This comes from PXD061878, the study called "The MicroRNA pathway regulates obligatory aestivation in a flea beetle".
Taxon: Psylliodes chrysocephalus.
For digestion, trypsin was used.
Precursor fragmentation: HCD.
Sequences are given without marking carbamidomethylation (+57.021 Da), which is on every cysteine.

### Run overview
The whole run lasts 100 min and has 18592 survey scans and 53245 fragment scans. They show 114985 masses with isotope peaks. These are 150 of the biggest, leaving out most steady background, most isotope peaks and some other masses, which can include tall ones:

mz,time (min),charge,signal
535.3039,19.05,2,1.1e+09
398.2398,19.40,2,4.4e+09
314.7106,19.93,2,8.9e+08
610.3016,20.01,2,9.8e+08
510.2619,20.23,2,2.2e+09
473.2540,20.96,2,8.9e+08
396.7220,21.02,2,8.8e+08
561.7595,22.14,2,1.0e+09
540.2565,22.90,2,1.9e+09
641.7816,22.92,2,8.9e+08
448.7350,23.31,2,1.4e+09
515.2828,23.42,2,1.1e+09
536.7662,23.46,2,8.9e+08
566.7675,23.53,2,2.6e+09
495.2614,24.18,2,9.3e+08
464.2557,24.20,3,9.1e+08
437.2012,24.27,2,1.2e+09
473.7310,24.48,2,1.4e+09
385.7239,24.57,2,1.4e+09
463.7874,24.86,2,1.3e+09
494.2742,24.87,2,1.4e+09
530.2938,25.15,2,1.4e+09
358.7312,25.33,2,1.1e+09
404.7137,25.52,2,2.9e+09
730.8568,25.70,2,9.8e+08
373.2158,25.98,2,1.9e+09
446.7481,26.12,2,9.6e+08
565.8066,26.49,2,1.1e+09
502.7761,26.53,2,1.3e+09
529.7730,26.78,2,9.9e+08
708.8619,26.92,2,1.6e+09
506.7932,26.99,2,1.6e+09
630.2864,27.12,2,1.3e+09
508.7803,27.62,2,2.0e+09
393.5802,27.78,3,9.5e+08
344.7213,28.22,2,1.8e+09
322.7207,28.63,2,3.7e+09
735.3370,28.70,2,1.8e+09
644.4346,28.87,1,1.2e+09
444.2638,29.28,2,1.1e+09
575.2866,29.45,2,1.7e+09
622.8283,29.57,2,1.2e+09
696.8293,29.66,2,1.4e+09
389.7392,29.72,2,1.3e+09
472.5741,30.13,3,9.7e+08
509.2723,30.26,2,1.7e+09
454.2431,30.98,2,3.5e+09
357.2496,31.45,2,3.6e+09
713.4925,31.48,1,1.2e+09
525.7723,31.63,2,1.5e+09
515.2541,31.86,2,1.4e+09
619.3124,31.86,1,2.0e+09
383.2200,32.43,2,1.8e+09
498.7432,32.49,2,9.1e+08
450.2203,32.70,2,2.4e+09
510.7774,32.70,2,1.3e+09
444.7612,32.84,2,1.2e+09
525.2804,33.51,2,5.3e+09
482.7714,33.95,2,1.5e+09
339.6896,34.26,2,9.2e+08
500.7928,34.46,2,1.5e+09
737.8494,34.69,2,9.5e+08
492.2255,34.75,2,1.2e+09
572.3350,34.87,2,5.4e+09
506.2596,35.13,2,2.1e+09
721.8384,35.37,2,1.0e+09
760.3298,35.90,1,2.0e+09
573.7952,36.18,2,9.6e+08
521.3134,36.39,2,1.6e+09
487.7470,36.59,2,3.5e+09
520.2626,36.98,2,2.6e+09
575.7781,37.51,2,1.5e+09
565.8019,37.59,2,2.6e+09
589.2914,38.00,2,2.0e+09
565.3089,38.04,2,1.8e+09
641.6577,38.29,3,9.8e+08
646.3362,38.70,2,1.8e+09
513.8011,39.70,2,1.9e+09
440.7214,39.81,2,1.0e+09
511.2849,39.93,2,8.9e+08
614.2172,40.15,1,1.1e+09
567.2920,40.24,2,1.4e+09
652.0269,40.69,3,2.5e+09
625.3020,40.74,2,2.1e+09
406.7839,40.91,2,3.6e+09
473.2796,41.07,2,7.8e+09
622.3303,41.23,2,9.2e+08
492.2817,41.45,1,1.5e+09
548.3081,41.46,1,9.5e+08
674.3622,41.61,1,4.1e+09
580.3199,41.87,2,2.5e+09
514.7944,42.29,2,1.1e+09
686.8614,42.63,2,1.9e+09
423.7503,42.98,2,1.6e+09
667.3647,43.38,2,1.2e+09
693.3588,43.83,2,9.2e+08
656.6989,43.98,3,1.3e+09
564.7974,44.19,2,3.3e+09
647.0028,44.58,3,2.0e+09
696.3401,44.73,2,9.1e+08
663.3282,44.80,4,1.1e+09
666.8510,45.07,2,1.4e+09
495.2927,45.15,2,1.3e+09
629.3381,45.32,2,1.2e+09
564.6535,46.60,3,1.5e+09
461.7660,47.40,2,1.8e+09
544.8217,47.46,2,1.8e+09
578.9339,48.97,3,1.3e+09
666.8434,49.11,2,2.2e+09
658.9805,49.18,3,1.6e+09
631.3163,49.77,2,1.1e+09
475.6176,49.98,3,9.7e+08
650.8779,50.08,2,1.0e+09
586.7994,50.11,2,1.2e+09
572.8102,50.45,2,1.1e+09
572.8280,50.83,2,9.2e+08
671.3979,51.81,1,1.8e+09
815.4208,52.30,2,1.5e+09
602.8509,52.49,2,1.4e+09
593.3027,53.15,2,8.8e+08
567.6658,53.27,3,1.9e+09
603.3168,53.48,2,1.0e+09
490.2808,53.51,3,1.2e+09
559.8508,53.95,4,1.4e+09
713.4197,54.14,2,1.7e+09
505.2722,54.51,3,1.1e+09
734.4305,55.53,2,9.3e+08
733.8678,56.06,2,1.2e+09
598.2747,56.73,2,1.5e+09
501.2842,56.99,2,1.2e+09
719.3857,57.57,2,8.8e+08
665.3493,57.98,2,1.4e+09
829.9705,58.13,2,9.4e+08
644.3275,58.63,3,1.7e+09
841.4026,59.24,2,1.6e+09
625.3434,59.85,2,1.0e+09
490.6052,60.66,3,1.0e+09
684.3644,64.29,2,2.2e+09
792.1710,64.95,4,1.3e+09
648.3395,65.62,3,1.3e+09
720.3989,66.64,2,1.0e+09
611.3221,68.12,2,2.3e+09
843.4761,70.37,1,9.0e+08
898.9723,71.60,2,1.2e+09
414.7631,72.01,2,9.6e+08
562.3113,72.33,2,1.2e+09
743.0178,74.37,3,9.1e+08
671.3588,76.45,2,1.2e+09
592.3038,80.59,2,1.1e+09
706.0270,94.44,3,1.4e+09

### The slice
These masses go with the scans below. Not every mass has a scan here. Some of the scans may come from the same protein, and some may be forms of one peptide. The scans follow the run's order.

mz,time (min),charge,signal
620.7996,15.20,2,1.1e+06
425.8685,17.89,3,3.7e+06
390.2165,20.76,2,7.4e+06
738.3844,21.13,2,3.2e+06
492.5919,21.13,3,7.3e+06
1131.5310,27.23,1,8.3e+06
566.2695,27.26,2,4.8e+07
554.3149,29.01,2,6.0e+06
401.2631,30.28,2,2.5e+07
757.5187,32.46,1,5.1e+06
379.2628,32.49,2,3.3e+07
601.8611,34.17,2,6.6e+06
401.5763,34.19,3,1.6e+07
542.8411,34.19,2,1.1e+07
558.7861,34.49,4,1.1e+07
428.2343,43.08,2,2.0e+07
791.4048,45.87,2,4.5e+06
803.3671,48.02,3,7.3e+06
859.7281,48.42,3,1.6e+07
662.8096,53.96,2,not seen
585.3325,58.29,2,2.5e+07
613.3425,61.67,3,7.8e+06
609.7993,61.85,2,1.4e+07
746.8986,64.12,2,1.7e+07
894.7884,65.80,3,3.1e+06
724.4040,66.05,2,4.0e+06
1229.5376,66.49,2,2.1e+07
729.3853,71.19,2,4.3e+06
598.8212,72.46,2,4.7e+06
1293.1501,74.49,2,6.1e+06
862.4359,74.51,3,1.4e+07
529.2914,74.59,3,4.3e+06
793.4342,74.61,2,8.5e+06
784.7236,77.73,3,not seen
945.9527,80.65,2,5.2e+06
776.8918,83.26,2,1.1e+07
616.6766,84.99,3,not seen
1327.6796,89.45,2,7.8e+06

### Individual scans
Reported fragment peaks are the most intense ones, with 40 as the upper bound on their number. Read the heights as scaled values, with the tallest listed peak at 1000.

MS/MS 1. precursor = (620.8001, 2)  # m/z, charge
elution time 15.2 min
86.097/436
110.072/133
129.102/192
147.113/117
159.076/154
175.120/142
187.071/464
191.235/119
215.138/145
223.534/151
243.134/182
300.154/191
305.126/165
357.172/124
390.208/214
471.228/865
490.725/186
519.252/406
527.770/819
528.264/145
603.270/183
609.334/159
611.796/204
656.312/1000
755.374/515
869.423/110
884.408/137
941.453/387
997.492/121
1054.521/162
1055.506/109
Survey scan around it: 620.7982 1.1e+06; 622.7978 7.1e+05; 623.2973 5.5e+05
Interpretation: GELGEVHETNR
ID confidence: 99%
Labelled peaks:
| m/z | ion |
|---|---|
| 656.312 | y5 |
| 471.228 | y8 2+ |
| 527.770 | y9 2+ |
| 755.374 | y6 |
| 187.071 | b2 |
| 86.097 | immonium L/I |
| 519.252 | y4 |
| 941.453 | y8 |
| 390.208 | y3 |
| 611.796 | prec-H2O 2+ |
| 300.154 | b3 |
| 243.134 | int(EL) |
| 1054.521 | y9 |
| 159.076 | a2 |
| 215.138 | int(EL-CO) |
| 175.120 | y1 |
| 884.408 | y7 |
| 110.072 | immonium H |
| 357.172 | b4 |

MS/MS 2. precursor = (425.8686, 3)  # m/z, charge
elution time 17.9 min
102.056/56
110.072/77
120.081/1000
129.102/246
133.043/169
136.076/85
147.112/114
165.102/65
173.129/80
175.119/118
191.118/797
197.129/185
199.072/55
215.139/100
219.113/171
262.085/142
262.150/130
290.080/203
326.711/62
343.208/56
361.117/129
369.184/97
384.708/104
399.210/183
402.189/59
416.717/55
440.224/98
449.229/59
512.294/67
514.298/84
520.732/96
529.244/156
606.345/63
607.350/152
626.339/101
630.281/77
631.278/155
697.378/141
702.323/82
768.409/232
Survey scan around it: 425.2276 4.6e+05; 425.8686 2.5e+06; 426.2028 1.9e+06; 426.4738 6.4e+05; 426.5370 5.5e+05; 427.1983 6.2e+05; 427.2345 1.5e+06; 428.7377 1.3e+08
Interpretation: AFCEAANLHSR
ID confidence: 99%
Labelled peaks:
| m/z | ion |
|---|---|
| 120.081 | immonium F |
| 191.118 | a2 |
| 768.409 | y7 |
| 290.080 | int(CE) |
| 399.210 | y3 |
| 219.113 | b2 |
| 133.043 | immonium C(cam) |
| 529.244 | y9 2+ |
| 262.085 | int(CE-CO) |
| 697.378 | y6 |
| 262.150 | y2 |
| 361.117 | int(CEA) |
| 175.119 | y1 |
| 384.708 | y7 2+ |
| 626.339 | y5 |
| 440.224 | y8-H2O 2+ |
| 520.732 | y9-NH3 2+ |
| 110.072 | immonium H |
| 512.294 | y4 |
| 402.189 | y10 3+ |
| 449.229 | y8 2+ |
| 102.056 | immonium E |

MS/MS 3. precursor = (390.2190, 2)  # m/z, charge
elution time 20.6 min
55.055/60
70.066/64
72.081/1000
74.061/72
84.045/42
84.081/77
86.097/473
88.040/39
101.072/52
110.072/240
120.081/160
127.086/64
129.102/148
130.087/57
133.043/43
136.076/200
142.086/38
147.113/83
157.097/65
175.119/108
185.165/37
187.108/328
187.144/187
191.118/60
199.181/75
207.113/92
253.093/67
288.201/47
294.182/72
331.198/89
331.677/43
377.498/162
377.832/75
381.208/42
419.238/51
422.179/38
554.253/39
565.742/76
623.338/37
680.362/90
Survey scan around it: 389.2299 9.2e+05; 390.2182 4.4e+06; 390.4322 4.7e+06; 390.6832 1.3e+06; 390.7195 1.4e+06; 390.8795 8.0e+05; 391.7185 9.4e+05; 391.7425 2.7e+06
Interpretation: VGTEVFK
ID confidence: 98%
Labelled peaks:
| m/z | ion |
|---|---|
| 72.081 | immonium V |
| 120.081 | immonium F |
| 129.102 | a2 |
| 680.362 | y6 |
| 147.113 | y1 |
| 84.081 | immonium K-NH3 |
| 74.061 | immonium T |
| 294.182 | y2 |
| 157.097 | b2 |
| 130.087 | y1-NH3 |
| 331.677 | y6-H2O 2+ |
| 84.045 | immonium E-H2O |
| 623.338 | y5 |

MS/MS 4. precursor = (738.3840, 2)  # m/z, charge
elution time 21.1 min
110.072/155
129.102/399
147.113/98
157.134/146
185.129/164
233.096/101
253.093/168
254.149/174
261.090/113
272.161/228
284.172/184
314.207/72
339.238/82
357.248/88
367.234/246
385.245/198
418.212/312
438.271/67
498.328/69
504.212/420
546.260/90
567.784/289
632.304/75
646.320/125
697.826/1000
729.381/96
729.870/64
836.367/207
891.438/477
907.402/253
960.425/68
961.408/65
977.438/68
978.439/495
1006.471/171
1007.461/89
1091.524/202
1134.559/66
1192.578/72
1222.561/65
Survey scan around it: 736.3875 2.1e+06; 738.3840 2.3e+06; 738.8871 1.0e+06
Interpretation: ALSLLAAGNHEDHK
ID confidence: 99%
Labelled peaks:
| m/z | ion |
|---|---|
| 978.439 | y9 |
| 129.102 | y1-H2O |
| 907.402 | y8 |
| 367.234 | b4-H2O |
| 272.161 | b3 |
| 836.367 | y7 |
| 1091.524 | y10 |
| 385.245 | b4 |
| 284.172 | y2 |
| 254.149 | b3-H2O |
| 253.093 | int(DH) |
| 185.129 | b2 |
| 110.072 | immonium H |
| 157.134 | a2 |
| 646.320 | y12 2+ |
| 147.113 | y1 |
| 729.381 | prec-H2O 2+ |
| 546.260 | y10 2+ |
| 357.248 | a4 |
| 314.207 | int(LSL) |
| 498.328 | b5 |
| 960.425 | y9-H2O |
| 961.408 | y9-NH3 |
| 729.870 | prec-NH3 2+ |

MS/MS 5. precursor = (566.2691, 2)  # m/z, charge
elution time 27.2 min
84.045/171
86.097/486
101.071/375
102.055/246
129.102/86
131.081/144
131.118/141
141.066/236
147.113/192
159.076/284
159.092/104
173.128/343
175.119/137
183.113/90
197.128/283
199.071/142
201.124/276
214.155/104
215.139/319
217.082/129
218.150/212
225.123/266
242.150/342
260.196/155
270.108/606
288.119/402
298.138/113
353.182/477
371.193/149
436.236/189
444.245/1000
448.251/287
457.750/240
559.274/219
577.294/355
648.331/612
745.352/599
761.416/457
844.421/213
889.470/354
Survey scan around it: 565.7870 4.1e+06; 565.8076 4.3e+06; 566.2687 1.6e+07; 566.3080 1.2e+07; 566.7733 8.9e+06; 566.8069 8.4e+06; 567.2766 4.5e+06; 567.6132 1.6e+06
Interpretation: ASEVWDPEAK
ID confidence: 99%
Labelled peaks:
| m/z | ion |
|---|---|
| 444.245 | y4 |
| 270.108 | b3-H2O |
| 745.352 | y6 |
| 288.119 | b3 |
| 159.076 | b2 |
| 201.124 | y2-NH3 |
| 102.055 | immonium E |
| 141.066 | b2-H2O |
| 559.274 | y5 |
| 844.421 | y7 |
| 218.150 | y2 |
| 147.113 | y1 |
| 84.045 | immonium E-H2O |
| 131.081 | a2 |
| 298.138 | int(PEA) |
| 159.092 | immonium W |
| 129.102 | y1-H2O |

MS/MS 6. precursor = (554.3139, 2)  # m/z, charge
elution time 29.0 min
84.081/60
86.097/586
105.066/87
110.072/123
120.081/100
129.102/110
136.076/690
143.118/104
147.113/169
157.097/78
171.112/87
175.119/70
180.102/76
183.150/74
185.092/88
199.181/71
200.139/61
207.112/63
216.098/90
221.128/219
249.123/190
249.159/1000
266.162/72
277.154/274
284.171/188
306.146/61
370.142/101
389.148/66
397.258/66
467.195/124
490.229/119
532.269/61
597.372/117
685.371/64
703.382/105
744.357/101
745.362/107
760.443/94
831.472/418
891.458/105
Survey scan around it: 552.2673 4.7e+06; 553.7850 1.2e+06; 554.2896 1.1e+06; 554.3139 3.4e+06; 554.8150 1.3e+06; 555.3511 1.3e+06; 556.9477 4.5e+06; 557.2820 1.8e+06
Interpretation: YIAYSILHK
ID confidence: 99%
Labelled peaks:
| m/z | ion |
|---|---|
| 249.159 | a2 |
| 136.076 | immonium Y |
| 86.097 | immonium L/I |
| 831.472 | y7 |
| 277.154 | b2 |
| 284.171 | y2 |
| 147.113 | y1 |
| 110.072 | immonium H |
| 597.372 | y5 |
| 129.102 | y1-H2O |
| 760.443 | y6 |
| 266.162 | y2-H2O |
| 397.258 | y3 |
| 84.081 | immonium K-NH3 |

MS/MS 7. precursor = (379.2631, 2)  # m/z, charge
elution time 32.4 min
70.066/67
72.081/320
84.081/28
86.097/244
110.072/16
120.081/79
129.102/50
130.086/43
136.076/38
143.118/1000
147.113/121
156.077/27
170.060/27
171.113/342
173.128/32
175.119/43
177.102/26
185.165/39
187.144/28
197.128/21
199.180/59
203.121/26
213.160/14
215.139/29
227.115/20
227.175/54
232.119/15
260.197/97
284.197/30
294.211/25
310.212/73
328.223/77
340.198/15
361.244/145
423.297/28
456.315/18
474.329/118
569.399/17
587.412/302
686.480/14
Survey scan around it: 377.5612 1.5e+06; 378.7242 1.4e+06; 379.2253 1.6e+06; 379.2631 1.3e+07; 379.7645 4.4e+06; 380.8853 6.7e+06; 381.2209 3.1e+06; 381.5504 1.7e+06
Interpretation: AVLLTIK
ID confidence: 99%
Labelled peaks:
| m/z | ion |
|---|---|
| 143.118 | a2 |
| 171.113 | b2 |
| 72.081 | immonium V |
| 587.412 | y5 |
| 86.097 | immonium L/I |
| 361.244 | y3 |
| 147.113 | y1 |
| 474.329 | y4 |
| 260.197 | y2 |
| 328.223 | int(LLT) |
| 310.212 | int(LLT-H2O) |
| 199.180 | int(LL-CO) |
| 227.175 | int(LL) |
| 129.102 | y1-H2O |
| 130.086 | y1-NH3 |
| 185.165 | int(VL-CO) |
| 284.197 | b3 |
| 215.139 | int(LT) |
| 187.144 | int(LT-CO) |
| 84.081 | immonium K-NH3 |
| 294.211 | y5 2+ |
| 197.128 | int(LT-H2O) |
| 456.315 | y4-H2O |
| 569.399 | y5-H2O |
| 213.160 | int(VL) |
| 686.480 | y6 |

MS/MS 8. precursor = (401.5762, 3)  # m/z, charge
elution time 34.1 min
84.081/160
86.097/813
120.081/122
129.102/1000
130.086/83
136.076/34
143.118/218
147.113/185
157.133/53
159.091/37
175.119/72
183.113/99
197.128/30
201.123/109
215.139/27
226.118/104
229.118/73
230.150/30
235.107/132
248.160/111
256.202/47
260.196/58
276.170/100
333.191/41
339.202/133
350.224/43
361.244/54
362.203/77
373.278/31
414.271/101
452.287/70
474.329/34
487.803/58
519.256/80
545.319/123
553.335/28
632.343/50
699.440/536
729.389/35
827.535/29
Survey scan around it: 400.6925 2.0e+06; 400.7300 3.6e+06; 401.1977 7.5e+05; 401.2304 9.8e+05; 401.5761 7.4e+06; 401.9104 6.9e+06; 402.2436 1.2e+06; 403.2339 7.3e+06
Interpretation: LDFKPQIITK
ID confidence: 99%
Labelled peaks:
| m/z | ion |
|---|---|
| 129.102 | y1-H2O |
| 86.097 | immonium L/I |
| 699.440 | y6 |
| 147.113 | y1 |
| 84.081 | immonium K-NH3 |
| 339.202 | int(PQI) |
| 545.319 | y9 2+ |
| 120.081 | immonium F |
| 248.160 | y2 |
| 201.123 | a2 |
| 226.118 | int(PQ) |
| 414.271 | y7 2+ |
| 276.170 | int(FK) |
| 130.086 | y1-NH3 |
| 229.118 | b2 |
| 452.287 | int(PQII) |
| 487.803 | y8 2+ |
| 361.244 | y3 |
| 350.224 | y6 2+ |
| 729.389 | b6 |
| 474.329 | y4 |
| 197.128 | int(IT-H2O) |
| 230.150 | y2-H2O |
| 827.535 | y7 |
| 553.335 | int(PQIIT) |
| 215.139 | int(IT) |

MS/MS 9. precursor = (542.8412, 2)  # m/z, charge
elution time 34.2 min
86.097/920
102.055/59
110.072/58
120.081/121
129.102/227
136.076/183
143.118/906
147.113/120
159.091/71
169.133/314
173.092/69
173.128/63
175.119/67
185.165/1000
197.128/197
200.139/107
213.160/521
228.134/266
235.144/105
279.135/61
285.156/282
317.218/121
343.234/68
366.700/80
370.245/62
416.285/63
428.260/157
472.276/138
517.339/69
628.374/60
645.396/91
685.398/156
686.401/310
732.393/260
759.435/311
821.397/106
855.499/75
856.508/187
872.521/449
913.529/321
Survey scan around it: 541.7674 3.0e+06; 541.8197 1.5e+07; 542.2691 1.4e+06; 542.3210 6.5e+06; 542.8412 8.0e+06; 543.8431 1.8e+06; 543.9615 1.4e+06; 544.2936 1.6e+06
Interpretation: LVINQTVGLK
ID confidence: 99%
Labelled peaks:
| m/z | ion |
|---|---|
| 185.165 | a2 |
| 86.097 | immonium L/I |
| 213.160 | b2 |
| 872.521 | y8 |
| 759.435 | y7 |
| 228.134 | int(IN) |
| 129.102 | y1-H2O |
| 317.218 | y3 |
| 147.113 | y1 |
| 200.139 | int(IN-CO) |
| 645.396 | y6 |
| 855.499 | y8-NH3 |
| 517.339 | y5 |
| 416.285 | y4 |

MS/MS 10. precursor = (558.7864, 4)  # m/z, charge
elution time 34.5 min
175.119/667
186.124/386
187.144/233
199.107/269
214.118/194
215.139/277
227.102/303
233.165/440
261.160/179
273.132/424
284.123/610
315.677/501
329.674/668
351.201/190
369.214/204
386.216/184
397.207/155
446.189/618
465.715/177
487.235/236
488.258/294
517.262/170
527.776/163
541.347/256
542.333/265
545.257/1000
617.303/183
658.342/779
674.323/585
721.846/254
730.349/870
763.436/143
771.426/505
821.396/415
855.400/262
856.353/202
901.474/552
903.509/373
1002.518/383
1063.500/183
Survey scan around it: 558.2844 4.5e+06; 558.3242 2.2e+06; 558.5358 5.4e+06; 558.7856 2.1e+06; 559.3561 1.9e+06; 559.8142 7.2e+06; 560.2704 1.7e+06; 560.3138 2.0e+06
Interpretation: NHGHVIIPEGLNQFGEHGFK with an M+2 precursor
ID confidence: 99%
Labelled peaks:
| m/z | ion |
|---|---|
| 545.257 | b5 |
| 730.349 | y13 2+ |
| 658.342 | b6 |
| 329.674 | b6 2+ |
| 446.189 | b4 |
| 284.123 | int(PEG) |
| 674.323 | y6 |
| 771.426 | b7 |
| 273.132 | b5 2+ |
| 821.396 | y7 |
| 227.102 | int(PE) |
| 488.258 | y4 |
| 199.107 | int(PE-CO) |
| 721.846 | y13-NH3 2+ |
| 487.235 | y13 3+ |
| 351.201 | y3 |
| 386.216 | b7 2+ |
| 1063.500 | y9 |
| 617.303 | y5 |
| 517.262 | a5 |
| 527.776 | b10 2+ |
| 397.207 | int(IPEG) |

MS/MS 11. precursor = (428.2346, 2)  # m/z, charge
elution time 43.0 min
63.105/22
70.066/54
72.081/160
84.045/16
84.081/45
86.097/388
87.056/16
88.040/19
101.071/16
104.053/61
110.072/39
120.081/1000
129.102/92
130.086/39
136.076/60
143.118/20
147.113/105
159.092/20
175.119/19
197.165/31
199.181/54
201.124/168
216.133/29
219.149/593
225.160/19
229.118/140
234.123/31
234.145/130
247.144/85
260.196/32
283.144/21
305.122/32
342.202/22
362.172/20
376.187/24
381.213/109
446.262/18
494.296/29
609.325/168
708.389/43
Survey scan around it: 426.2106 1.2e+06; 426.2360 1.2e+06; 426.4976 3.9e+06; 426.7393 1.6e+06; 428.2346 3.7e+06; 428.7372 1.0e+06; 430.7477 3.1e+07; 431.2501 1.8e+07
Interpretation: FVDIFSK
ID confidence: 99%
Labelled peaks:
| m/z | ion |
|---|---|
| 120.081 | immonium F |
| 219.149 | a2 |
| 86.097 | immonium L/I |
| 609.325 | y5 |
| 201.124 | int(DI-CO) |
| 72.081 | immonium V |
| 229.118 | int(DI) |
| 234.145 | y2 |
| 381.213 | y3 |
| 147.113 | y1 |
| 129.102 | y1-H2O |
| 247.144 | b2 |
| 84.081 | immonium K-NH3 |
| 708.389 | y6 |
| 130.086 | y1-NH3 |
| 494.296 | y4 |
| 216.133 | y2-H2O |
| 376.187 | int(DIF) |
| 362.172 | b3 |
| 88.040 | immonium D |

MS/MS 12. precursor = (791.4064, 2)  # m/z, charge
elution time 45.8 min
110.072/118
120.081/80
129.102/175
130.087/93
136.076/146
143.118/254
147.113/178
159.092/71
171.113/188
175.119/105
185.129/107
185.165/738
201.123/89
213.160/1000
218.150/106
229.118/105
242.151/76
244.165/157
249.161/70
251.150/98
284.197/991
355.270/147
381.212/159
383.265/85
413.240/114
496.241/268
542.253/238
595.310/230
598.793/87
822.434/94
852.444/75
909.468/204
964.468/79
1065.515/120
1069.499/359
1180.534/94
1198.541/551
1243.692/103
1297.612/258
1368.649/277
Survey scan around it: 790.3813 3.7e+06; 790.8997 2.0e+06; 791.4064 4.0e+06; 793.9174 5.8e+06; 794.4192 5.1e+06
Interpretation: VLAVECSNIVDYAK with an M+1 precursor
ID confidence: 99%
Labelled peaks:
| m/z | ion |
|---|---|
| 213.160 | b2 |
| 284.197 | b3 |
| 185.165 | a2 |
| 1198.541 | y10 |
| 1069.499 | y9 |
| 1368.649 | y12 |
| 496.241 | y4 |
| 1297.612 | y11 |
| 143.118 | int(AV-CO) |
| 595.310 | y5 |
| 909.468 | y8 |
| 171.113 | int(AV) |
| 147.113 | y1 |
| 129.102 | y1-H2O |
| 381.212 | y3 |
| 355.270 | a4 |
| 136.076 | immonium Y |
| 413.240 | int(LAVE) |
| 185.129 | int(LA) |
| 218.150 | y2 |
| 229.118 | int(VE) |
| 822.434 | y7 |
| 1180.534 | y10-H2O |
| 130.087 | y1-NH3 |
| 201.123 | y2-NH3 |
| 383.265 | b4 |

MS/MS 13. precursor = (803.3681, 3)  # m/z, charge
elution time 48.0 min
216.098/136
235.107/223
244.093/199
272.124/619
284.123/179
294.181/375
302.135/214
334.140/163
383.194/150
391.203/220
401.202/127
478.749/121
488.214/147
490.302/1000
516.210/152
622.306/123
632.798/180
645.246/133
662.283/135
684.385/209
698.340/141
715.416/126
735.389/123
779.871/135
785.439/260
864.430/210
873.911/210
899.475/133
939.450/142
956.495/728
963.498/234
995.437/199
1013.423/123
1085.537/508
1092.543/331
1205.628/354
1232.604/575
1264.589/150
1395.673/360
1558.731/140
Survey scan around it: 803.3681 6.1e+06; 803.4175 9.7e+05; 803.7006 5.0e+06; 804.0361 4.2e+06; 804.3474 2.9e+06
Interpretation: VGDFNESTYYFEGNTGHPVFK
ID confidence: 99%
Labelled peaks:
| m/z | ion |
|---|---|
| 490.302 | y4 |
| 956.495 | y9 |
| 272.124 | b3 |
| 1232.604 | y11 |
| 1085.537 | y10 |
| 294.181 | y2 |
| 1395.673 | y12 |
| 873.911 | y15 2+ |
| 684.385 | y6 |
| 244.093 | int(NE) |
| 334.140 | int(FEG) |
| 516.210 | b5-NH3 |
| 698.340 | y12 2+ |
| 1558.731 | y13 |
| 216.098 | int(NT) |
| 779.871 | y13 2+ |
| 662.283 | b6 |
| 899.475 | y8 |
| 645.246 | b6-NH3 |
| 1013.423 | b9 |
| 478.749 | y9 2+ |
Likely also present: ETAVLEVEITSDTAK, 2+, precursor 803.42. Ions: b3 302.135, b4 401.202, y6 622.306, y7 735.389, y8 864.430, y9 963.498, y10 1092.543, y11 1205.628

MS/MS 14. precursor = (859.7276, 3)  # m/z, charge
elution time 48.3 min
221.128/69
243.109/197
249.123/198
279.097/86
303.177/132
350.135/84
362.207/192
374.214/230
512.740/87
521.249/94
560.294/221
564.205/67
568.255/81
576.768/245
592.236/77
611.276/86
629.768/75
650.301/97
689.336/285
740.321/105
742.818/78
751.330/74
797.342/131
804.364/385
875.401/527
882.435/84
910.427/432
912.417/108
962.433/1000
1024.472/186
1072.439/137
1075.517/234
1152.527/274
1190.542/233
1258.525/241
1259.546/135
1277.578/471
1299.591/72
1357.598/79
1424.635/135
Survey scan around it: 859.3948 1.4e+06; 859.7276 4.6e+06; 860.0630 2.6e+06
Interpretation: GEVSHTEGINQFSDLSADEWAQR with an M+1 precursor
ID confidence: 99%
Labelled peaks:
| m/z | ion |
|---|---|
| 962.433 | y8 |
| 875.401 | y7 |
| 1277.578 | y11 |
| 910.427 | b9 |
| 804.364 | y6 |
| 689.336 | y5 |
| 1152.527 | b11 |
| 576.768 | b11 2+ |
| 1075.517 | y9 |
| 1190.542 | y10 |
| 374.214 | y3 |
| 560.294 | y4 |
| 243.109 | int(NQ) |
| 1024.472 | b10 |
| 1424.635 | y12 |
| 303.177 | y2 |
| 797.342 | b8 |
| 740.321 | b7 |
| 650.301 | b12 2+ |
| 512.740 | b10 2+ |
| 611.276 | b6 |
| 350.135 | int(FSD) |
| 882.435 | a9 |
| 568.255 | b11-NH3 2+ |
| 742.818 | b14-NH3 2+ |
| 751.330 | b14 2+ |
| 1299.591 | b12 |

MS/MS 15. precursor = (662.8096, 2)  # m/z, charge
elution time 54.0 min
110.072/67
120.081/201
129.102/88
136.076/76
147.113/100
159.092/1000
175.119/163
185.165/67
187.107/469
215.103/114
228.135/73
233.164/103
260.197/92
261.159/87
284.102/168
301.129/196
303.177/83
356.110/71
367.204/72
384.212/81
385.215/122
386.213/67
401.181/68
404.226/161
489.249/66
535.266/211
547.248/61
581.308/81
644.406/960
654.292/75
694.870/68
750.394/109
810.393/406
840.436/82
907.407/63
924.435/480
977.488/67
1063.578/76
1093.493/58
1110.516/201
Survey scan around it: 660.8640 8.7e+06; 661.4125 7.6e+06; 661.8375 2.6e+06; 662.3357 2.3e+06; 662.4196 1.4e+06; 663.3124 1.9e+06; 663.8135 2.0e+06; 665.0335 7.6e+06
Interpretation: DVWNFQMTQR
ID confidence: 99%
Labelled peaks:
| m/z | ion |
|---|---|
| 159.092 | immonium W |
| 924.435 | y7 |
| 187.107 | a2 |
| 810.393 | y6 |
| 535.266 | y4 |
| 120.081 | immonium F |
| 1110.516 | y8 |
| 301.129 | int(WN) |
| 175.119 | y1 |
| 404.226 | y3 |
| 215.103 | b2 |
| 303.177 | y2 |
| 654.292 | prec-NH3 2+ |
| 401.181 | b3 |
| 386.213 | y3-H2O |
| 907.407 | y7-NH3 |
| 547.248 | y8-NH3 2+ |
| 1093.493 | y8-NH3 |

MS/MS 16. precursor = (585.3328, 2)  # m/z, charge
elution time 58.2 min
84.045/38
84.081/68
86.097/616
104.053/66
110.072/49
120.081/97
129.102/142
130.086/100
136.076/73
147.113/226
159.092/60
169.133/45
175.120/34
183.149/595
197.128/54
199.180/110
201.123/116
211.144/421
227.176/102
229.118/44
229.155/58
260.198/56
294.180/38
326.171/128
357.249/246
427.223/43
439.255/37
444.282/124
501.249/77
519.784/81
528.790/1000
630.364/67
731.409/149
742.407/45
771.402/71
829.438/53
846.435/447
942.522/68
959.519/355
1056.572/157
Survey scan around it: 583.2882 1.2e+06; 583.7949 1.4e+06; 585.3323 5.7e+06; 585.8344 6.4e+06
Interpretation: LPLDTWSPLK
ID confidence: 99%
Labelled peaks:
| m/z | ion |
|---|---|
| 528.790 | y9 2+ |
| 86.097 | immonium L/I |
| 183.149 | a2 |
| 846.435 | y7 |
| 211.144 | b2 |
| 959.519 | y8 |
| 357.249 | y3 |
| 147.113 | y1 |
| 1056.572 | y9 |
| 731.409 | y6 |
| 129.102 | y1-H2O |
| 326.171 | int(PLD) |
| 444.282 | y4 |
| 201.123 | int(LD-CO) |
| 130.086 | y1-NH3 |
| 519.784 | y9-H2O 2+ |
| 84.081 | immonium K-NH3 |
| 630.364 | y5 |
| 159.092 | immonium W |
| 260.198 | y2 |
| 229.118 | int(LD) |
| 439.255 | b4 |

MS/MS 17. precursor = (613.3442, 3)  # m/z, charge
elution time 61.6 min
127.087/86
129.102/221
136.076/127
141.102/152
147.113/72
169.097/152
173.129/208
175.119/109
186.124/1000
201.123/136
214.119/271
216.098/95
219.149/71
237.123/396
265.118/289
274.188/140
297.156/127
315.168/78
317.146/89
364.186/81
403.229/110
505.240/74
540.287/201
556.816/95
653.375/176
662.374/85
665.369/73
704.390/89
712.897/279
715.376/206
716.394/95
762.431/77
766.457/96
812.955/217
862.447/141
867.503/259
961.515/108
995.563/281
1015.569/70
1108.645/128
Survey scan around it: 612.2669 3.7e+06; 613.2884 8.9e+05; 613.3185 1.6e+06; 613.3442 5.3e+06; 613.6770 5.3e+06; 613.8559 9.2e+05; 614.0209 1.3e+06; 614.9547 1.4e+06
Interpretation: NVTVTNTLQTILHEVR
ID confidence: 99%
Labelled peaks:
| m/z | ion |
|---|---|
| 186.124 | a2 |
| 995.563 | y8 |
| 712.897 | y12 2+ |
| 214.119 | b2 |
| 867.503 | y7 |
| 812.955 | y14 2+ |
| 173.129 | int(VT-CO) |
| 540.287 | y4 |
| 653.375 | y5 |
| 274.188 | y2 |
| 201.123 | int(VT) |
| 1108.645 | y9 |
| 297.156 | b3-H2O |
| 403.229 | y3 |
| 175.119 | y1 |
| 766.457 | y6 |
| 216.098 | int(TN) |
| 704.390 | y12-NH3 2+ |
| 317.146 | int(TNT) |
| 662.374 | y11 2+ |
| 315.168 | b3 |
| 762.431 | y13 2+ |
Likely also present: TYVFPIWDGK, 2+, precursor 613.32. Ions: y1 147.113, b2 265.118, b3 364.186, y4 505.240, y6 715.376, y7 862.447, y8 961.515

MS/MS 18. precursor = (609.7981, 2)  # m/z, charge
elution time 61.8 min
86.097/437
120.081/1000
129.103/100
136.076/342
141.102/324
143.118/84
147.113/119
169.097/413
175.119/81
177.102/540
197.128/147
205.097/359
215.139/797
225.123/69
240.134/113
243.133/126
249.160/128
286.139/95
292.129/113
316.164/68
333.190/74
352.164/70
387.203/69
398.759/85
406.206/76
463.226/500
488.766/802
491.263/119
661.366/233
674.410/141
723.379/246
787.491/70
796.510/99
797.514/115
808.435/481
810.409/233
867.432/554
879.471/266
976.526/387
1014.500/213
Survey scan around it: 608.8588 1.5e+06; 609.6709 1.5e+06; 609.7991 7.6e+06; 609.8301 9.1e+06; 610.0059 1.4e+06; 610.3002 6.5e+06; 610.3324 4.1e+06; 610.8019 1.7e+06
Interpretation: GFFGSLFGGSSR
ID confidence: 99%
Labelled peaks:
| m/z | ion |
|---|---|
| 120.081 | immonium F |
| 867.432 | y9 |
| 177.102 | a2 |
| 463.226 | y5 |
| 86.097 | immonium L/I |
| 205.097 | b2 |
| 723.379 | y7 |
| 810.409 | y8 |
| 1014.500 | y10 |
| 292.129 | int(FGS) |
| 175.119 | y1 |
| 406.206 | y4 |
| 352.164 | b3 |
Likely also present: EIPAFGLGTWK, 2+, precursor 609.83. Ions: y1 147.113, b2 243.133, y2 333.190, y4 491.263, y6 661.366, y7 808.435, y8 879.471, y9 976.526

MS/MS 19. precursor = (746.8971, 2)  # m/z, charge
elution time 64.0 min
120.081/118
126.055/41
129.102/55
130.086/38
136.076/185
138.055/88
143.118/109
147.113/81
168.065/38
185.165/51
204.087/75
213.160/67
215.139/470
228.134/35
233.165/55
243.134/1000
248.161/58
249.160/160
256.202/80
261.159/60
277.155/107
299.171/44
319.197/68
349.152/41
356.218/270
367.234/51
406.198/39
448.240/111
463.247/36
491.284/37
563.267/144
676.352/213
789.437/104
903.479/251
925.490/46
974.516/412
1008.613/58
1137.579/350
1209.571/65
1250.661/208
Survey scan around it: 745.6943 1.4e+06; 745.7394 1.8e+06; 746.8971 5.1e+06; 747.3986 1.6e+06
Interpretation: LELYANLLDEATK
ID confidence: 99%
Labelled peaks:
| m/z | ion |
|---|---|
| 243.134 | b2 |
| 215.139 | a2 |
| 974.516 | y9 |
| 1137.579 | y10 |
| 356.218 | b3 |
| 903.479 | y8 |
| 676.352 | y6 |
| 1250.661 | y11 |
| 136.076 | immonium Y |
| 249.160 | int(LY-CO) |
| 563.267 | y5 |
| 448.240 | y4 |
| 277.155 | int(LY) |
| 789.437 | y7 |
| 147.113 | y1 |
| 319.197 | y3 |
| 248.161 | y2 |
| 129.102 | y1-H2O |
| 299.171 | int(ANL) |
| 349.152 | int(YAN) |
| 406.198 | int(ELY) |
| 130.086 | y1-NH3 |
| 228.134 | int(NL) |

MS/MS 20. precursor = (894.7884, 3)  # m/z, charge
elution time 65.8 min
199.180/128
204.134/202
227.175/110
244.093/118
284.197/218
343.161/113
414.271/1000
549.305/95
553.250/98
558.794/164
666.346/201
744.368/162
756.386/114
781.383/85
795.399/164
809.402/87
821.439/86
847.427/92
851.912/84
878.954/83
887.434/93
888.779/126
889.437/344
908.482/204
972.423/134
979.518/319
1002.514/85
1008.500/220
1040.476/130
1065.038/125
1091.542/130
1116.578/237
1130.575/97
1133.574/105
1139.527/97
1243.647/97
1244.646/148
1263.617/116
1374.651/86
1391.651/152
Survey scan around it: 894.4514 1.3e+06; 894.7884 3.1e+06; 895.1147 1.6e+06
Interpretation: AALCHLCVDVLNAQHAIESYIQR with an M+1 precursor
ID confidence: 90%
Labelled peaks:
| m/z | ion |
|---|---|
| 979.518 | y8 |
| 1116.578 | y9 |
| 1008.500 | b18 2+ |
| 908.482 | y7 |
| 666.346 | b6 |
| 795.399 | y6 |
| 558.794 | y9 2+ |
| 1244.646 | y10 |
| 1040.476 | b9 |
| 888.779 | prec-NH3 3+ |
| 1065.038 | y18 2+ |
| 1133.574 | y19 2+ |
| 553.250 | b5 |
| 1139.527 | b10 |
| 887.434 | b16 2+ |
| 821.439 | y14 2+ |
| 851.912 | b15 2+ |
| 878.954 | y15 2+ |

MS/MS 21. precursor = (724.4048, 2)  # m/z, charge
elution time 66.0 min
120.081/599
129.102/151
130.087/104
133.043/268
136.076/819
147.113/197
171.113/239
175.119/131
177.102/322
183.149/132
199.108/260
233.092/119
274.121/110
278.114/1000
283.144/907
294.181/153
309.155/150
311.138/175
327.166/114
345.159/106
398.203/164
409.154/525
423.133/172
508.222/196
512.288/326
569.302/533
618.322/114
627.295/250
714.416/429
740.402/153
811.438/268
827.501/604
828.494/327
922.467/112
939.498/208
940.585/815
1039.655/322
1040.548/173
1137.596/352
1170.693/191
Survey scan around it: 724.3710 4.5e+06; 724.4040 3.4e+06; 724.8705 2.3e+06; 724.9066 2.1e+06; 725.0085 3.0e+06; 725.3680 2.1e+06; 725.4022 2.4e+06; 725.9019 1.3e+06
Interpretation: YNMVIISPILER
ID confidence: 99%
Labelled peaks:
| m/z | ion |
|---|---|
| 278.114 | b2 |
| 136.076 | immonium Y |
| 940.585 | y8 |
| 827.501 | y7 |
| 409.154 | b3 |
| 714.416 | y6 |
| 1039.655 | y9 |
| 508.222 | b4 |
| 1170.693 | y10 |
| 175.119 | y1 |
| 345.159 | int(NMV) |

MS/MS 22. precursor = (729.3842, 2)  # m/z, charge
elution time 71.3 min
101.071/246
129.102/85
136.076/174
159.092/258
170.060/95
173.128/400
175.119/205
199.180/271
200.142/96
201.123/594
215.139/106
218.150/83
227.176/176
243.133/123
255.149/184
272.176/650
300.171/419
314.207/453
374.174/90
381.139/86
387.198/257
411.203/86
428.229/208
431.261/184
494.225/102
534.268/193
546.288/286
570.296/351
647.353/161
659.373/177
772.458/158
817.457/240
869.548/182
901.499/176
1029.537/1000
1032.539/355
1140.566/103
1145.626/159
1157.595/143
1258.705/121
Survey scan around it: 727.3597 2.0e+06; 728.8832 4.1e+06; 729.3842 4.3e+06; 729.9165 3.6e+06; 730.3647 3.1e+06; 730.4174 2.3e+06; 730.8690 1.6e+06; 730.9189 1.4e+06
Interpretation: WLQPDGLLFPDR with an M+1 precursor
ID confidence: 98%
Labelled peaks:
| m/z | ion |
|---|---|
| 1029.537 | y9 |
| 272.176 | a2 |
| 300.171 | b2 |
| 570.296 | y10-H2O 2+ |
| 199.180 | int(LL-CO) |
| 159.092 | immonium W |
| 387.198 | y3 |
| 101.071 | immonium Q |
| 817.457 | y7 |
| 428.229 | b3 |
| 175.119 | y1 |
| 534.268 | y4 |
| 227.176 | int(LL) |
| 647.353 | y5 |
| 1157.595 | y10 |
| 1140.566 | y10-NH3 |
| 411.203 | b3-NH3 |

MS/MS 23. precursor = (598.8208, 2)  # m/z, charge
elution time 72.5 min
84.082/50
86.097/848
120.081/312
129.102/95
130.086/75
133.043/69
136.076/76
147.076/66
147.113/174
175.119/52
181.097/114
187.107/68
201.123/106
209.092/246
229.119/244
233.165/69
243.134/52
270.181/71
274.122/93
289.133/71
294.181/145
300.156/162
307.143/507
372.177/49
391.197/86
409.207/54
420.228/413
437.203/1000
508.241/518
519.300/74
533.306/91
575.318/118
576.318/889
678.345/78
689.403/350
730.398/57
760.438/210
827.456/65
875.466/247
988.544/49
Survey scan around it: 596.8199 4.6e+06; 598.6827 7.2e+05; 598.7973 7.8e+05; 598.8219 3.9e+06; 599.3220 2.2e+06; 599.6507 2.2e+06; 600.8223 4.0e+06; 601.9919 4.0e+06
Interpretation: [-17.0265]-QPIDAIGVLCK
ID confidence: 99%
Labelled peaks:
| m/z | ion |
|---|---|
| 437.203 | b4 |
| 576.318 | y5 |
| 86.097 | immonium L/I |
| 508.241 | b5 |
| 307.143 | y2 |
| 420.228 | y3 |
| 689.403 | y6 |
| 875.466 | y8 |
| 209.092 | b2 |
| 229.119 | int(ID) |
| 760.438 | y7 |
| 147.113 | y1 |
| 300.156 | int(IDA) |
| 294.181 | a3 |
| 181.097 | a2 |
| 201.123 | int(ID-CO) |
| 129.102 | y1-H2O |
| 274.122 | int(LC) |
| 678.345 | b7 |
| 130.086 | y1-NH3 |
| 519.300 | y4 |
| 270.181 | int(IGV) |
| 289.133 | y2-H2O |
| 133.043 | immonium C(cam) |
| 409.207 | a4 |
| 84.082 | immonium K-NH3 |
| 988.544 | y9 |

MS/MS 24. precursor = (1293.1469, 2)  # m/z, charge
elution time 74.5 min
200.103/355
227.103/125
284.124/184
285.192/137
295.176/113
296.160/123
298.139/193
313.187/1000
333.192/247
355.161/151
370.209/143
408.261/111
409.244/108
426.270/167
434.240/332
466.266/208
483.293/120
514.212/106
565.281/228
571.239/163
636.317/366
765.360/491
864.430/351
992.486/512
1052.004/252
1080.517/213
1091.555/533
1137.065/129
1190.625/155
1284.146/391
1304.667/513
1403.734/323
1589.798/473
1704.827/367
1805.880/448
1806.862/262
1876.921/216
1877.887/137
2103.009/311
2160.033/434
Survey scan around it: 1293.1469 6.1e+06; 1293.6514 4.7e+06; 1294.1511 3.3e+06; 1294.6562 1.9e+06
Interpretation: QALLGPEATDGEVNVVQVEAMTWK
ID confidence: 99%
Labelled peaks:
| m/z | ion |
|---|---|
| 313.187 | b3 |
| 1091.555 | y9 |
| 1304.667 | y11 |
| 992.486 | y8 |
| 765.360 | y6 |
| 1589.798 | y14 |
| 1805.880 | y16 |
| 2160.033 | y20 |
| 1284.146 | prec-H2O 2+ |
| 1704.827 | y15 |
| 636.317 | y5 |
| 200.103 | b2 |
| 864.430 | y7 |
| 434.240 | y3 |
| 1403.734 | y12 |
| 2103.009 | y19 |
| 1052.004 | y19 2+ |
| 333.192 | y2 |
| 565.281 | y4 |
| 1876.921 | y17 |
| 1080.517 | y20 2+ |
| 466.266 | b5-NH3 |
| 298.139 | int(PEA) |
| 284.124 | int(GPE) |
| 426.270 | b4 |
| 571.239 | int(PEATDG) |
| 1190.625 | y10 |
| 355.161 | int(GPEA) |
| 285.192 | a3 |
| 1137.065 | y21 2+ |
| 227.103 | int(PE) |
| 296.160 | b3-NH3 |
| 483.293 | b5 |
| 295.176 | b3-H2O |
| 408.261 | b4-H2O |
| 409.244 | b4-NH3 |
| 514.212 | int(PEATD) |

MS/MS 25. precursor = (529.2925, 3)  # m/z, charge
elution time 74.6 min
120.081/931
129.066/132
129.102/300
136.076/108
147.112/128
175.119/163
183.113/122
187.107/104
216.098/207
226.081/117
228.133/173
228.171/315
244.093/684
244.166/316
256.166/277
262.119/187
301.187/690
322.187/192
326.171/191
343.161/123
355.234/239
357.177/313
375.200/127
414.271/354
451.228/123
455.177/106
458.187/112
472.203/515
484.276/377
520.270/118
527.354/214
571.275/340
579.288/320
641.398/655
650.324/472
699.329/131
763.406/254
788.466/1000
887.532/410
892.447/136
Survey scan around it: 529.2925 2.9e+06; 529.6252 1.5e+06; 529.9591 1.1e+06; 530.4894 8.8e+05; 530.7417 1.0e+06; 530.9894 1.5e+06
Interpretation: NEIDVQVFNLLGPK
ID confidence: 99%
Labelled peaks:
| m/z | ion |
|---|---|
| 788.466 | y7 |
| 120.081 | immonium F |
| 301.187 | y3 |
| 244.093 | b2 |
| 641.398 | y6 |
| 472.203 | b4 |
| 887.532 | y8 |
| 414.271 | y4 |
| 571.275 | b5 |
| 244.166 | y2 |
| 357.177 | b3 |
| 129.102 | y1-H2O |
| 527.354 | y5 |
| 216.098 | a2 |
| 262.119 | int(FN) |
| 228.133 | int(VQ) |
| 699.329 | b6 |
| 147.112 | y1 |
| 375.200 | int(QVF) |
| 343.161 | int(DVQ) |
| 226.081 | b2-H2O |
| 455.177 | b4-NH3 |

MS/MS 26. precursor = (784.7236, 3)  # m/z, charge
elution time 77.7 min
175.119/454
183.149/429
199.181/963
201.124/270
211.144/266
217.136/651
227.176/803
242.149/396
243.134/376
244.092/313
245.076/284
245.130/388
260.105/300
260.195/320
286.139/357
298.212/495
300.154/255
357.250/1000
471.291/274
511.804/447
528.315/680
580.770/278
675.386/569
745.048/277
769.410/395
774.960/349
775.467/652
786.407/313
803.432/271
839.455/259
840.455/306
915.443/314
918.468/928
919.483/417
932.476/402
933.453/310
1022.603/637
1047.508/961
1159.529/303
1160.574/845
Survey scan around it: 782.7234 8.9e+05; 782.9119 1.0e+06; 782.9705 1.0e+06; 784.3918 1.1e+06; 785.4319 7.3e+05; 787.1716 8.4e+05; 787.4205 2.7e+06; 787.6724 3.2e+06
Interpretation: LLALDNEYMQLEDQFGNPIK with an M+1 precursor
ID confidence: 98%
Labelled peaks:
| m/z | ion |
|---|---|
| 357.250 | y3 |
| 199.181 | a2 |
| 1047.508 | y9 |
| 918.468 | y8 |
| 1160.574 | y10 |
| 227.176 | b2 |
| 528.315 | y5 |
| 675.386 | y6 |
| 298.212 | b3 |
| 183.149 | int(PI-CO) |
| 932.476 | b8 |
| 242.149 | int(QL) |
| 769.410 | b7 |
| 243.134 | int(LE) |
| 260.195 | y2 |
| 915.443 | b8-NH3 |
| 244.092 | int(NE) |
| 786.407 | y7-NH3 |
| 260.105 | int(MQ) |
| 245.076 | int(ED) |
| 471.291 | y4 |
| 803.432 | y7 |
| 211.144 | int(PI) |
| 300.154 | int(ALD) |

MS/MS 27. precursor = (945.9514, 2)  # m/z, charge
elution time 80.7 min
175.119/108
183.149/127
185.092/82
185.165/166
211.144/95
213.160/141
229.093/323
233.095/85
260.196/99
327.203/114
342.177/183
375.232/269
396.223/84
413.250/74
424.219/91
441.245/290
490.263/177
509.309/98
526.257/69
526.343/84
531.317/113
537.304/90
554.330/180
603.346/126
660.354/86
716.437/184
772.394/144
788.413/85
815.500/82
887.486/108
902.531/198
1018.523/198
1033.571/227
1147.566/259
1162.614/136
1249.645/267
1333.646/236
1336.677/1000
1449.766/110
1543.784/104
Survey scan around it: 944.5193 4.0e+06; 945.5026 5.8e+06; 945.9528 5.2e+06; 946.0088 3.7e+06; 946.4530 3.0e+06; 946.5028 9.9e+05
Interpretation: EMSPLWEMVQEGVDLK
ID confidence: 99%
Labelled peaks:
| m/z | ion |
|---|---|
| 1147.566 | y10 |
| 1333.646 | y11 |
| 1018.523 | y9 |
| 772.394 | y13 2+ |
| 531.317 | y5 |
| 887.486 | y8 |
| 1543.784 | y13 |
| 260.196 | y2 |
| 660.354 | y6 |
| 788.413 | y7 |
| 233.095 | a2 |
Likely also present: LVNNISSEMSVLIDSLR, 2+, precursor 945.50. Ions: y1 175.119, b2 213.160, b3 327.203, y3 375.232, b4 441.245, y4 490.263, b5 554.330, y5 603.346, y7 815.500, y8 902.531, y9 1033.571, y10 1162.614, y11 1249.645, y12 1336.677, y13 1449.766

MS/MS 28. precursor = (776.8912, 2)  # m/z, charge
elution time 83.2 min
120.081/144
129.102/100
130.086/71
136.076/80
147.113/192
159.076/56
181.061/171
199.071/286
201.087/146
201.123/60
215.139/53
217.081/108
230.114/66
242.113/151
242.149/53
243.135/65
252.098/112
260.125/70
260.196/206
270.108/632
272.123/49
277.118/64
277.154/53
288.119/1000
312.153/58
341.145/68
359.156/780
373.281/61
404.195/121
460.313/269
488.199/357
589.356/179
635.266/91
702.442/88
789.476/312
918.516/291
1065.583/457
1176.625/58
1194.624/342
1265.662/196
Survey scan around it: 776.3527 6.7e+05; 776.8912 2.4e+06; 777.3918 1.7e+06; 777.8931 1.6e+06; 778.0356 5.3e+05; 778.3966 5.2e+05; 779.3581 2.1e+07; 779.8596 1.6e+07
Interpretation: [+42.0106]-SSAAEFESIESILK
ID confidence: 99%
Labelled peaks:
| m/z | ion |
|---|---|
| 288.119 | b3 |
| 359.156 | b4 |
| 270.108 | b3-H2O |
| 1065.583 | y9 |
| 488.199 | b5 |
| 1194.624 | y10 |
| 789.476 | y7 |
| 918.516 | y8 |
| 199.071 | b2-H2O |
| 460.313 | y4 |
| 260.196 | y2 |
| 1265.662 | y11 |
| 147.113 | y1 |
| 589.356 | y5 |
| 201.087 | int(AE) |
| 120.081 | immonium F |
| 217.081 | b2 |
| 129.102 | y1-H2O |
| 635.266 | b6 |
| 702.442 | y6 |
| 130.086 | y1-NH3 |
| 260.125 | a3 |
| 341.145 | b4-H2O |
| 230.114 | int(SAA) |
| 243.135 | int(IE) |
| 277.118 | int(EF) |
| 373.281 | y3 |
| 201.123 | int(SI) |
| 1176.625 | y10-H2O |
| 159.076 | int(SA) |
| 215.139 | int(IE-CO) |
| 272.123 | int(AAE) |

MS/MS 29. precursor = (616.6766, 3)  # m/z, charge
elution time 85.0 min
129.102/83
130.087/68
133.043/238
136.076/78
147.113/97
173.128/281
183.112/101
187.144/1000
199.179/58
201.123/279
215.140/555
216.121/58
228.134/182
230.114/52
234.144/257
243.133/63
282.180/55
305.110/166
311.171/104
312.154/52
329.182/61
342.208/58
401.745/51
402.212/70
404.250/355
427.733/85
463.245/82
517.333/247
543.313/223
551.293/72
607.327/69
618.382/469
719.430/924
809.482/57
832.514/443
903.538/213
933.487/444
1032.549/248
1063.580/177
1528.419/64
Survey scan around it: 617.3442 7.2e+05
Interpretation: TLINTLECALTTIGLSK
ID confidence: 98%
Labelled peaks:
| m/z | ion |
|---|---|
| 187.144 | a2 |
| 719.430 | y7 |
| 215.140 | b2 |
| 618.382 | y6 |
| 832.514 | y8 |
| 404.250 | y4 |
| 173.128 | int(LS-CO) |
| 201.123 | int(LS) |
| 234.144 | y2 |
| 517.333 | y5 |
| 133.043 | immonium C(cam) |
| 543.313 | b5 |
| 903.538 | y9 |
| 228.134 | int(IN) |
| 1063.580 | y10 |
| 311.171 | int(INT-H2O) |
| 183.112 | int(LS-H2O) |
| 147.113 | y1 |
| 129.102 | y1-H2O |
| 130.087 | y1-NH3 |
| 243.133 | int(LE) |
| 329.182 | int(INT) |

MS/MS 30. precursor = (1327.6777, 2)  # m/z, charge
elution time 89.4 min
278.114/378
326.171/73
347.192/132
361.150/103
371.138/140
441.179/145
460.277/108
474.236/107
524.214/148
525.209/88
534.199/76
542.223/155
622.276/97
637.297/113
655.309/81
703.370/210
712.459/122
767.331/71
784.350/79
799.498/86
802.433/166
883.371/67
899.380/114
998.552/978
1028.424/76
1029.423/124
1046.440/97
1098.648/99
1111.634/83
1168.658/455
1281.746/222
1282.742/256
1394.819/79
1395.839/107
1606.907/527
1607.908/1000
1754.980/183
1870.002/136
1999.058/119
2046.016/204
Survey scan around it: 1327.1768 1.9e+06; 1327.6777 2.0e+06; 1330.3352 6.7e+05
Interpretation: unassigned
Seems to contain ions of: YNYTLEDFPDILGLPVVNELAEK, 2+, precursor 1326.68. Ions: b2 278.114, y3 347.192, b3 441.179, y4 460.277, b4 542.223, b5 655.309, b6 784.350, y7 802.433, b7 899.380, y9 998.552, b8 1046.440, y10 1111.634, y11 1168.658, y12 1281.746, y13 1394.819, y15 1606.907

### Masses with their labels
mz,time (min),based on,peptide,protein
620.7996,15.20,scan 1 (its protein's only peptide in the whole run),GELGEVHETNR,type I protein arginine methyltransferase (A0A9P0D1L1) (rests on one peptide)
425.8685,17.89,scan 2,AFCEAANLHSR,Alpha-soluble NSF attachment protein (A0A9P0CQM7)
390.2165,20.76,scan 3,VGTEVFK,Beta-ureidopropionase (A0A9P0GEC2)
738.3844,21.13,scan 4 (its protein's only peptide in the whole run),ALSLLAAGNHEDHK,Cathepsin propeptide inhibitor domain-containing protein (A0A9P0CMW6) (rests on one peptide)
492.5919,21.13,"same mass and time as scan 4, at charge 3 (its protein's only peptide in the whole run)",ALSLLAAGNHEDHK,Cathepsin propeptide inhibitor domain-containing protein (A0A9P0CMW6) (rests on one peptide)
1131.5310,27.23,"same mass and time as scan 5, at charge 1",ASEVWDPEAK,Nucleoplasmin core domain-containing protein (A0A9P0G814)
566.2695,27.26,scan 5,ASEVWDPEAK,Nucleoplasmin core domain-containing protein (A0A9P0G814)
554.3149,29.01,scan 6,YIAYSILHK,Glutathione S-transferase (A0A9P0GFW6)
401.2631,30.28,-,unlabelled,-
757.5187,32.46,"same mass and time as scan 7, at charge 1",AVLLTIK,Glutathione S-transferase (A0A9P0GFW6)
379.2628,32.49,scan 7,AVLLTIK,Glutathione S-transferase (A0A9P0GFW6)
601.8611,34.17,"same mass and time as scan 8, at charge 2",LDFKPQIITK,Beta-ureidopropionase (A0A9P0GEC2)
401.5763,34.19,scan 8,LDFKPQIITK,Beta-ureidopropionase (A0A9P0GEC2)
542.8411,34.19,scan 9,LVINQTVGLK,glutamine--tRNA ligase (A0A9P0D3Q3)
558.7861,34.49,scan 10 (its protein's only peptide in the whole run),NHGHVIIPEGLNQFGEHGFK with an M+2 precursor,Cathepsin propeptide inhibitor domain-containing protein (A0A9P0CMW6) (rests on one peptide)
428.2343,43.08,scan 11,FVDIFSK,Glutathione S-transferase (A0A9P0GFW6)
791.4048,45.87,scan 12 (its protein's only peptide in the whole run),VLAVECSNIVDYAK with an M+1 precursor,type I protein arginine methyltransferase (A0A9P0D1L1) (rests on one peptide)
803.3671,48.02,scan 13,VGDFNESTYYFEGNTGHPVFK,Beta-ureidopropionase (A0A9P0GEC2)
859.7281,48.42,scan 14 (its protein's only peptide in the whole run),GEVSHTEGINQFSDLSADEWAQR with an M+1 precursor,Cathepsin propeptide inhibitor domain-containing protein (A0A9P0CMW6) (rests on one peptide)
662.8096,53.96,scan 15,DVWNFQMTQR,Beta-ureidopropionase (A0A9P0GEC2)
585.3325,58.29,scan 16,LPLDTWSPLK,Beta-ureidopropionase (A0A9P0GEC2)
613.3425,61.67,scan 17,NVTVTNTLQTILHEVR,glutamine--tRNA ligase (A0A9P0D3Q3)
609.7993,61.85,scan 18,GFFGSLFGGSSR,Alpha-soluble NSF attachment protein (A0A9P0CQM7)
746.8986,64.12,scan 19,LELYANLLDEATK,Beta-ureidopropionase (A0A9P0GEC2)
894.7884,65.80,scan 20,AALCHLCVDVLNAQHAIESYIQR with an M+1 precursor,Alpha-soluble NSF attachment protein (A0A9P0CQM7)
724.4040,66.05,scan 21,YNMVIISPILER,Beta-ureidopropionase (A0A9P0GEC2)
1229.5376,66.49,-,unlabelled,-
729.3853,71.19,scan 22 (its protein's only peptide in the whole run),WLQPDGLLFPDR with an M+1 precursor,type I protein arginine methyltransferase (A0A9P0D1L1) (rests on one peptide)
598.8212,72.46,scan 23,[-17.0265]-QPIDAIGVLCK,cysteine desulfurase (A0A9P0D324)
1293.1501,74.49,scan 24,QALLGPEATDGEVNVVQVEAMTWK,Nucleoplasmin core domain-containing protein (A0A9P0G814)
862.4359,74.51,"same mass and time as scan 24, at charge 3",QALLGPEATDGEVNVVQVEAMTWK,Nucleoplasmin core domain-containing protein (A0A9P0G814)
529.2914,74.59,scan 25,NEIDVQVFNLLGPK,glutamine--tRNA ligase (A0A9P0D3Q3)
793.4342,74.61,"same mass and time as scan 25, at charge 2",NEIDVQVFNLLGPK,glutamine--tRNA ligase (A0A9P0D3Q3)
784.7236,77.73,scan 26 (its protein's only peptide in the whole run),LLALDNEYMQLEDQFGNPIK with an M+1 precursor,Uncharacterized protein (A0A9P0GF06) (rests on one peptide)
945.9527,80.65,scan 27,EMSPLWEMVQEGVDLK,cysteine desulfurase (A0A9P0D324)
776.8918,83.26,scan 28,[+42.0106]-SSAAEFESIESILK,Beta-ureidopropionase (A0A9P0GEC2)
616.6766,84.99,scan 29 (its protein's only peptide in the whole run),TLINTLECALTTIGLSK,Mannosyltransferase (A0A9P0D4R4) (rests on one peptide)
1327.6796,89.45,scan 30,unlabelled,-

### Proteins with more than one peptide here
- Scans 1, 12 and 22: 3 peptides of type I protein arginine methyltransferase (PSYICH_LOCUS11237, A0A9P0D1L1). These scans cover residues 141-154, 213-224 and 386-396 of its 400 residues.
- Scans 2, 18 and 20: 3 peptides of Alpha-soluble NSF attachment protein (PSYICH_LOCUS4331, A0A9P0CQM7). These scans cover residues 23-34, 61-71 and 206-228 of its 291 residues.
- Scans 3, 8, 13, 15, 16, 19, 21 and 28: 8 peptides of Beta-ureidopropionase (PSYICH_LOCUS9571, A0A9P0GEC2). These scans cover residues 2-15, 81-90, 158-169, 202-222, 289-295 and 352-384 of its 386 residues.
- Scans 4, 10 and 14: 3 peptides of Cathepsin propeptide inhibitor domain-containing protein (PSYICH_LOCUS2841, A0A9P0CMW6). These scans cover residues 25-38 and 80-122 of its 124 residues.
- Scans 5 and 24: 2 peptides of Nucleoplasmin core domain-containing protein (PSYICH_LOCUS2495, A0A9P0G814). These scans cover residues 69-78 and 93-116 of its 241 residues.
- Scans 6, 7 and 11: 3 peptides of Glutathione S-transferase (PSYICH_LOCUS8846, A0A9P0GFW6). These scans cover residues 16-22, 112-120 and 206-212 of its 216 residues.
- Scans 9, 17 and 25: 3 peptides of glutamine--tRNA ligase (PSYICH_LOCUS13446, A0A9P0D3Q3). These scans cover residues 28-43, 167-180 and 758-767 of its 772 residues.
- Scans 23 and 27: 2 peptides of cysteine desulfurase (PSYICH_LOCUS13218, A0A9P0D324). These scans cover residues 202-212 and 424-439 of its 446 residues.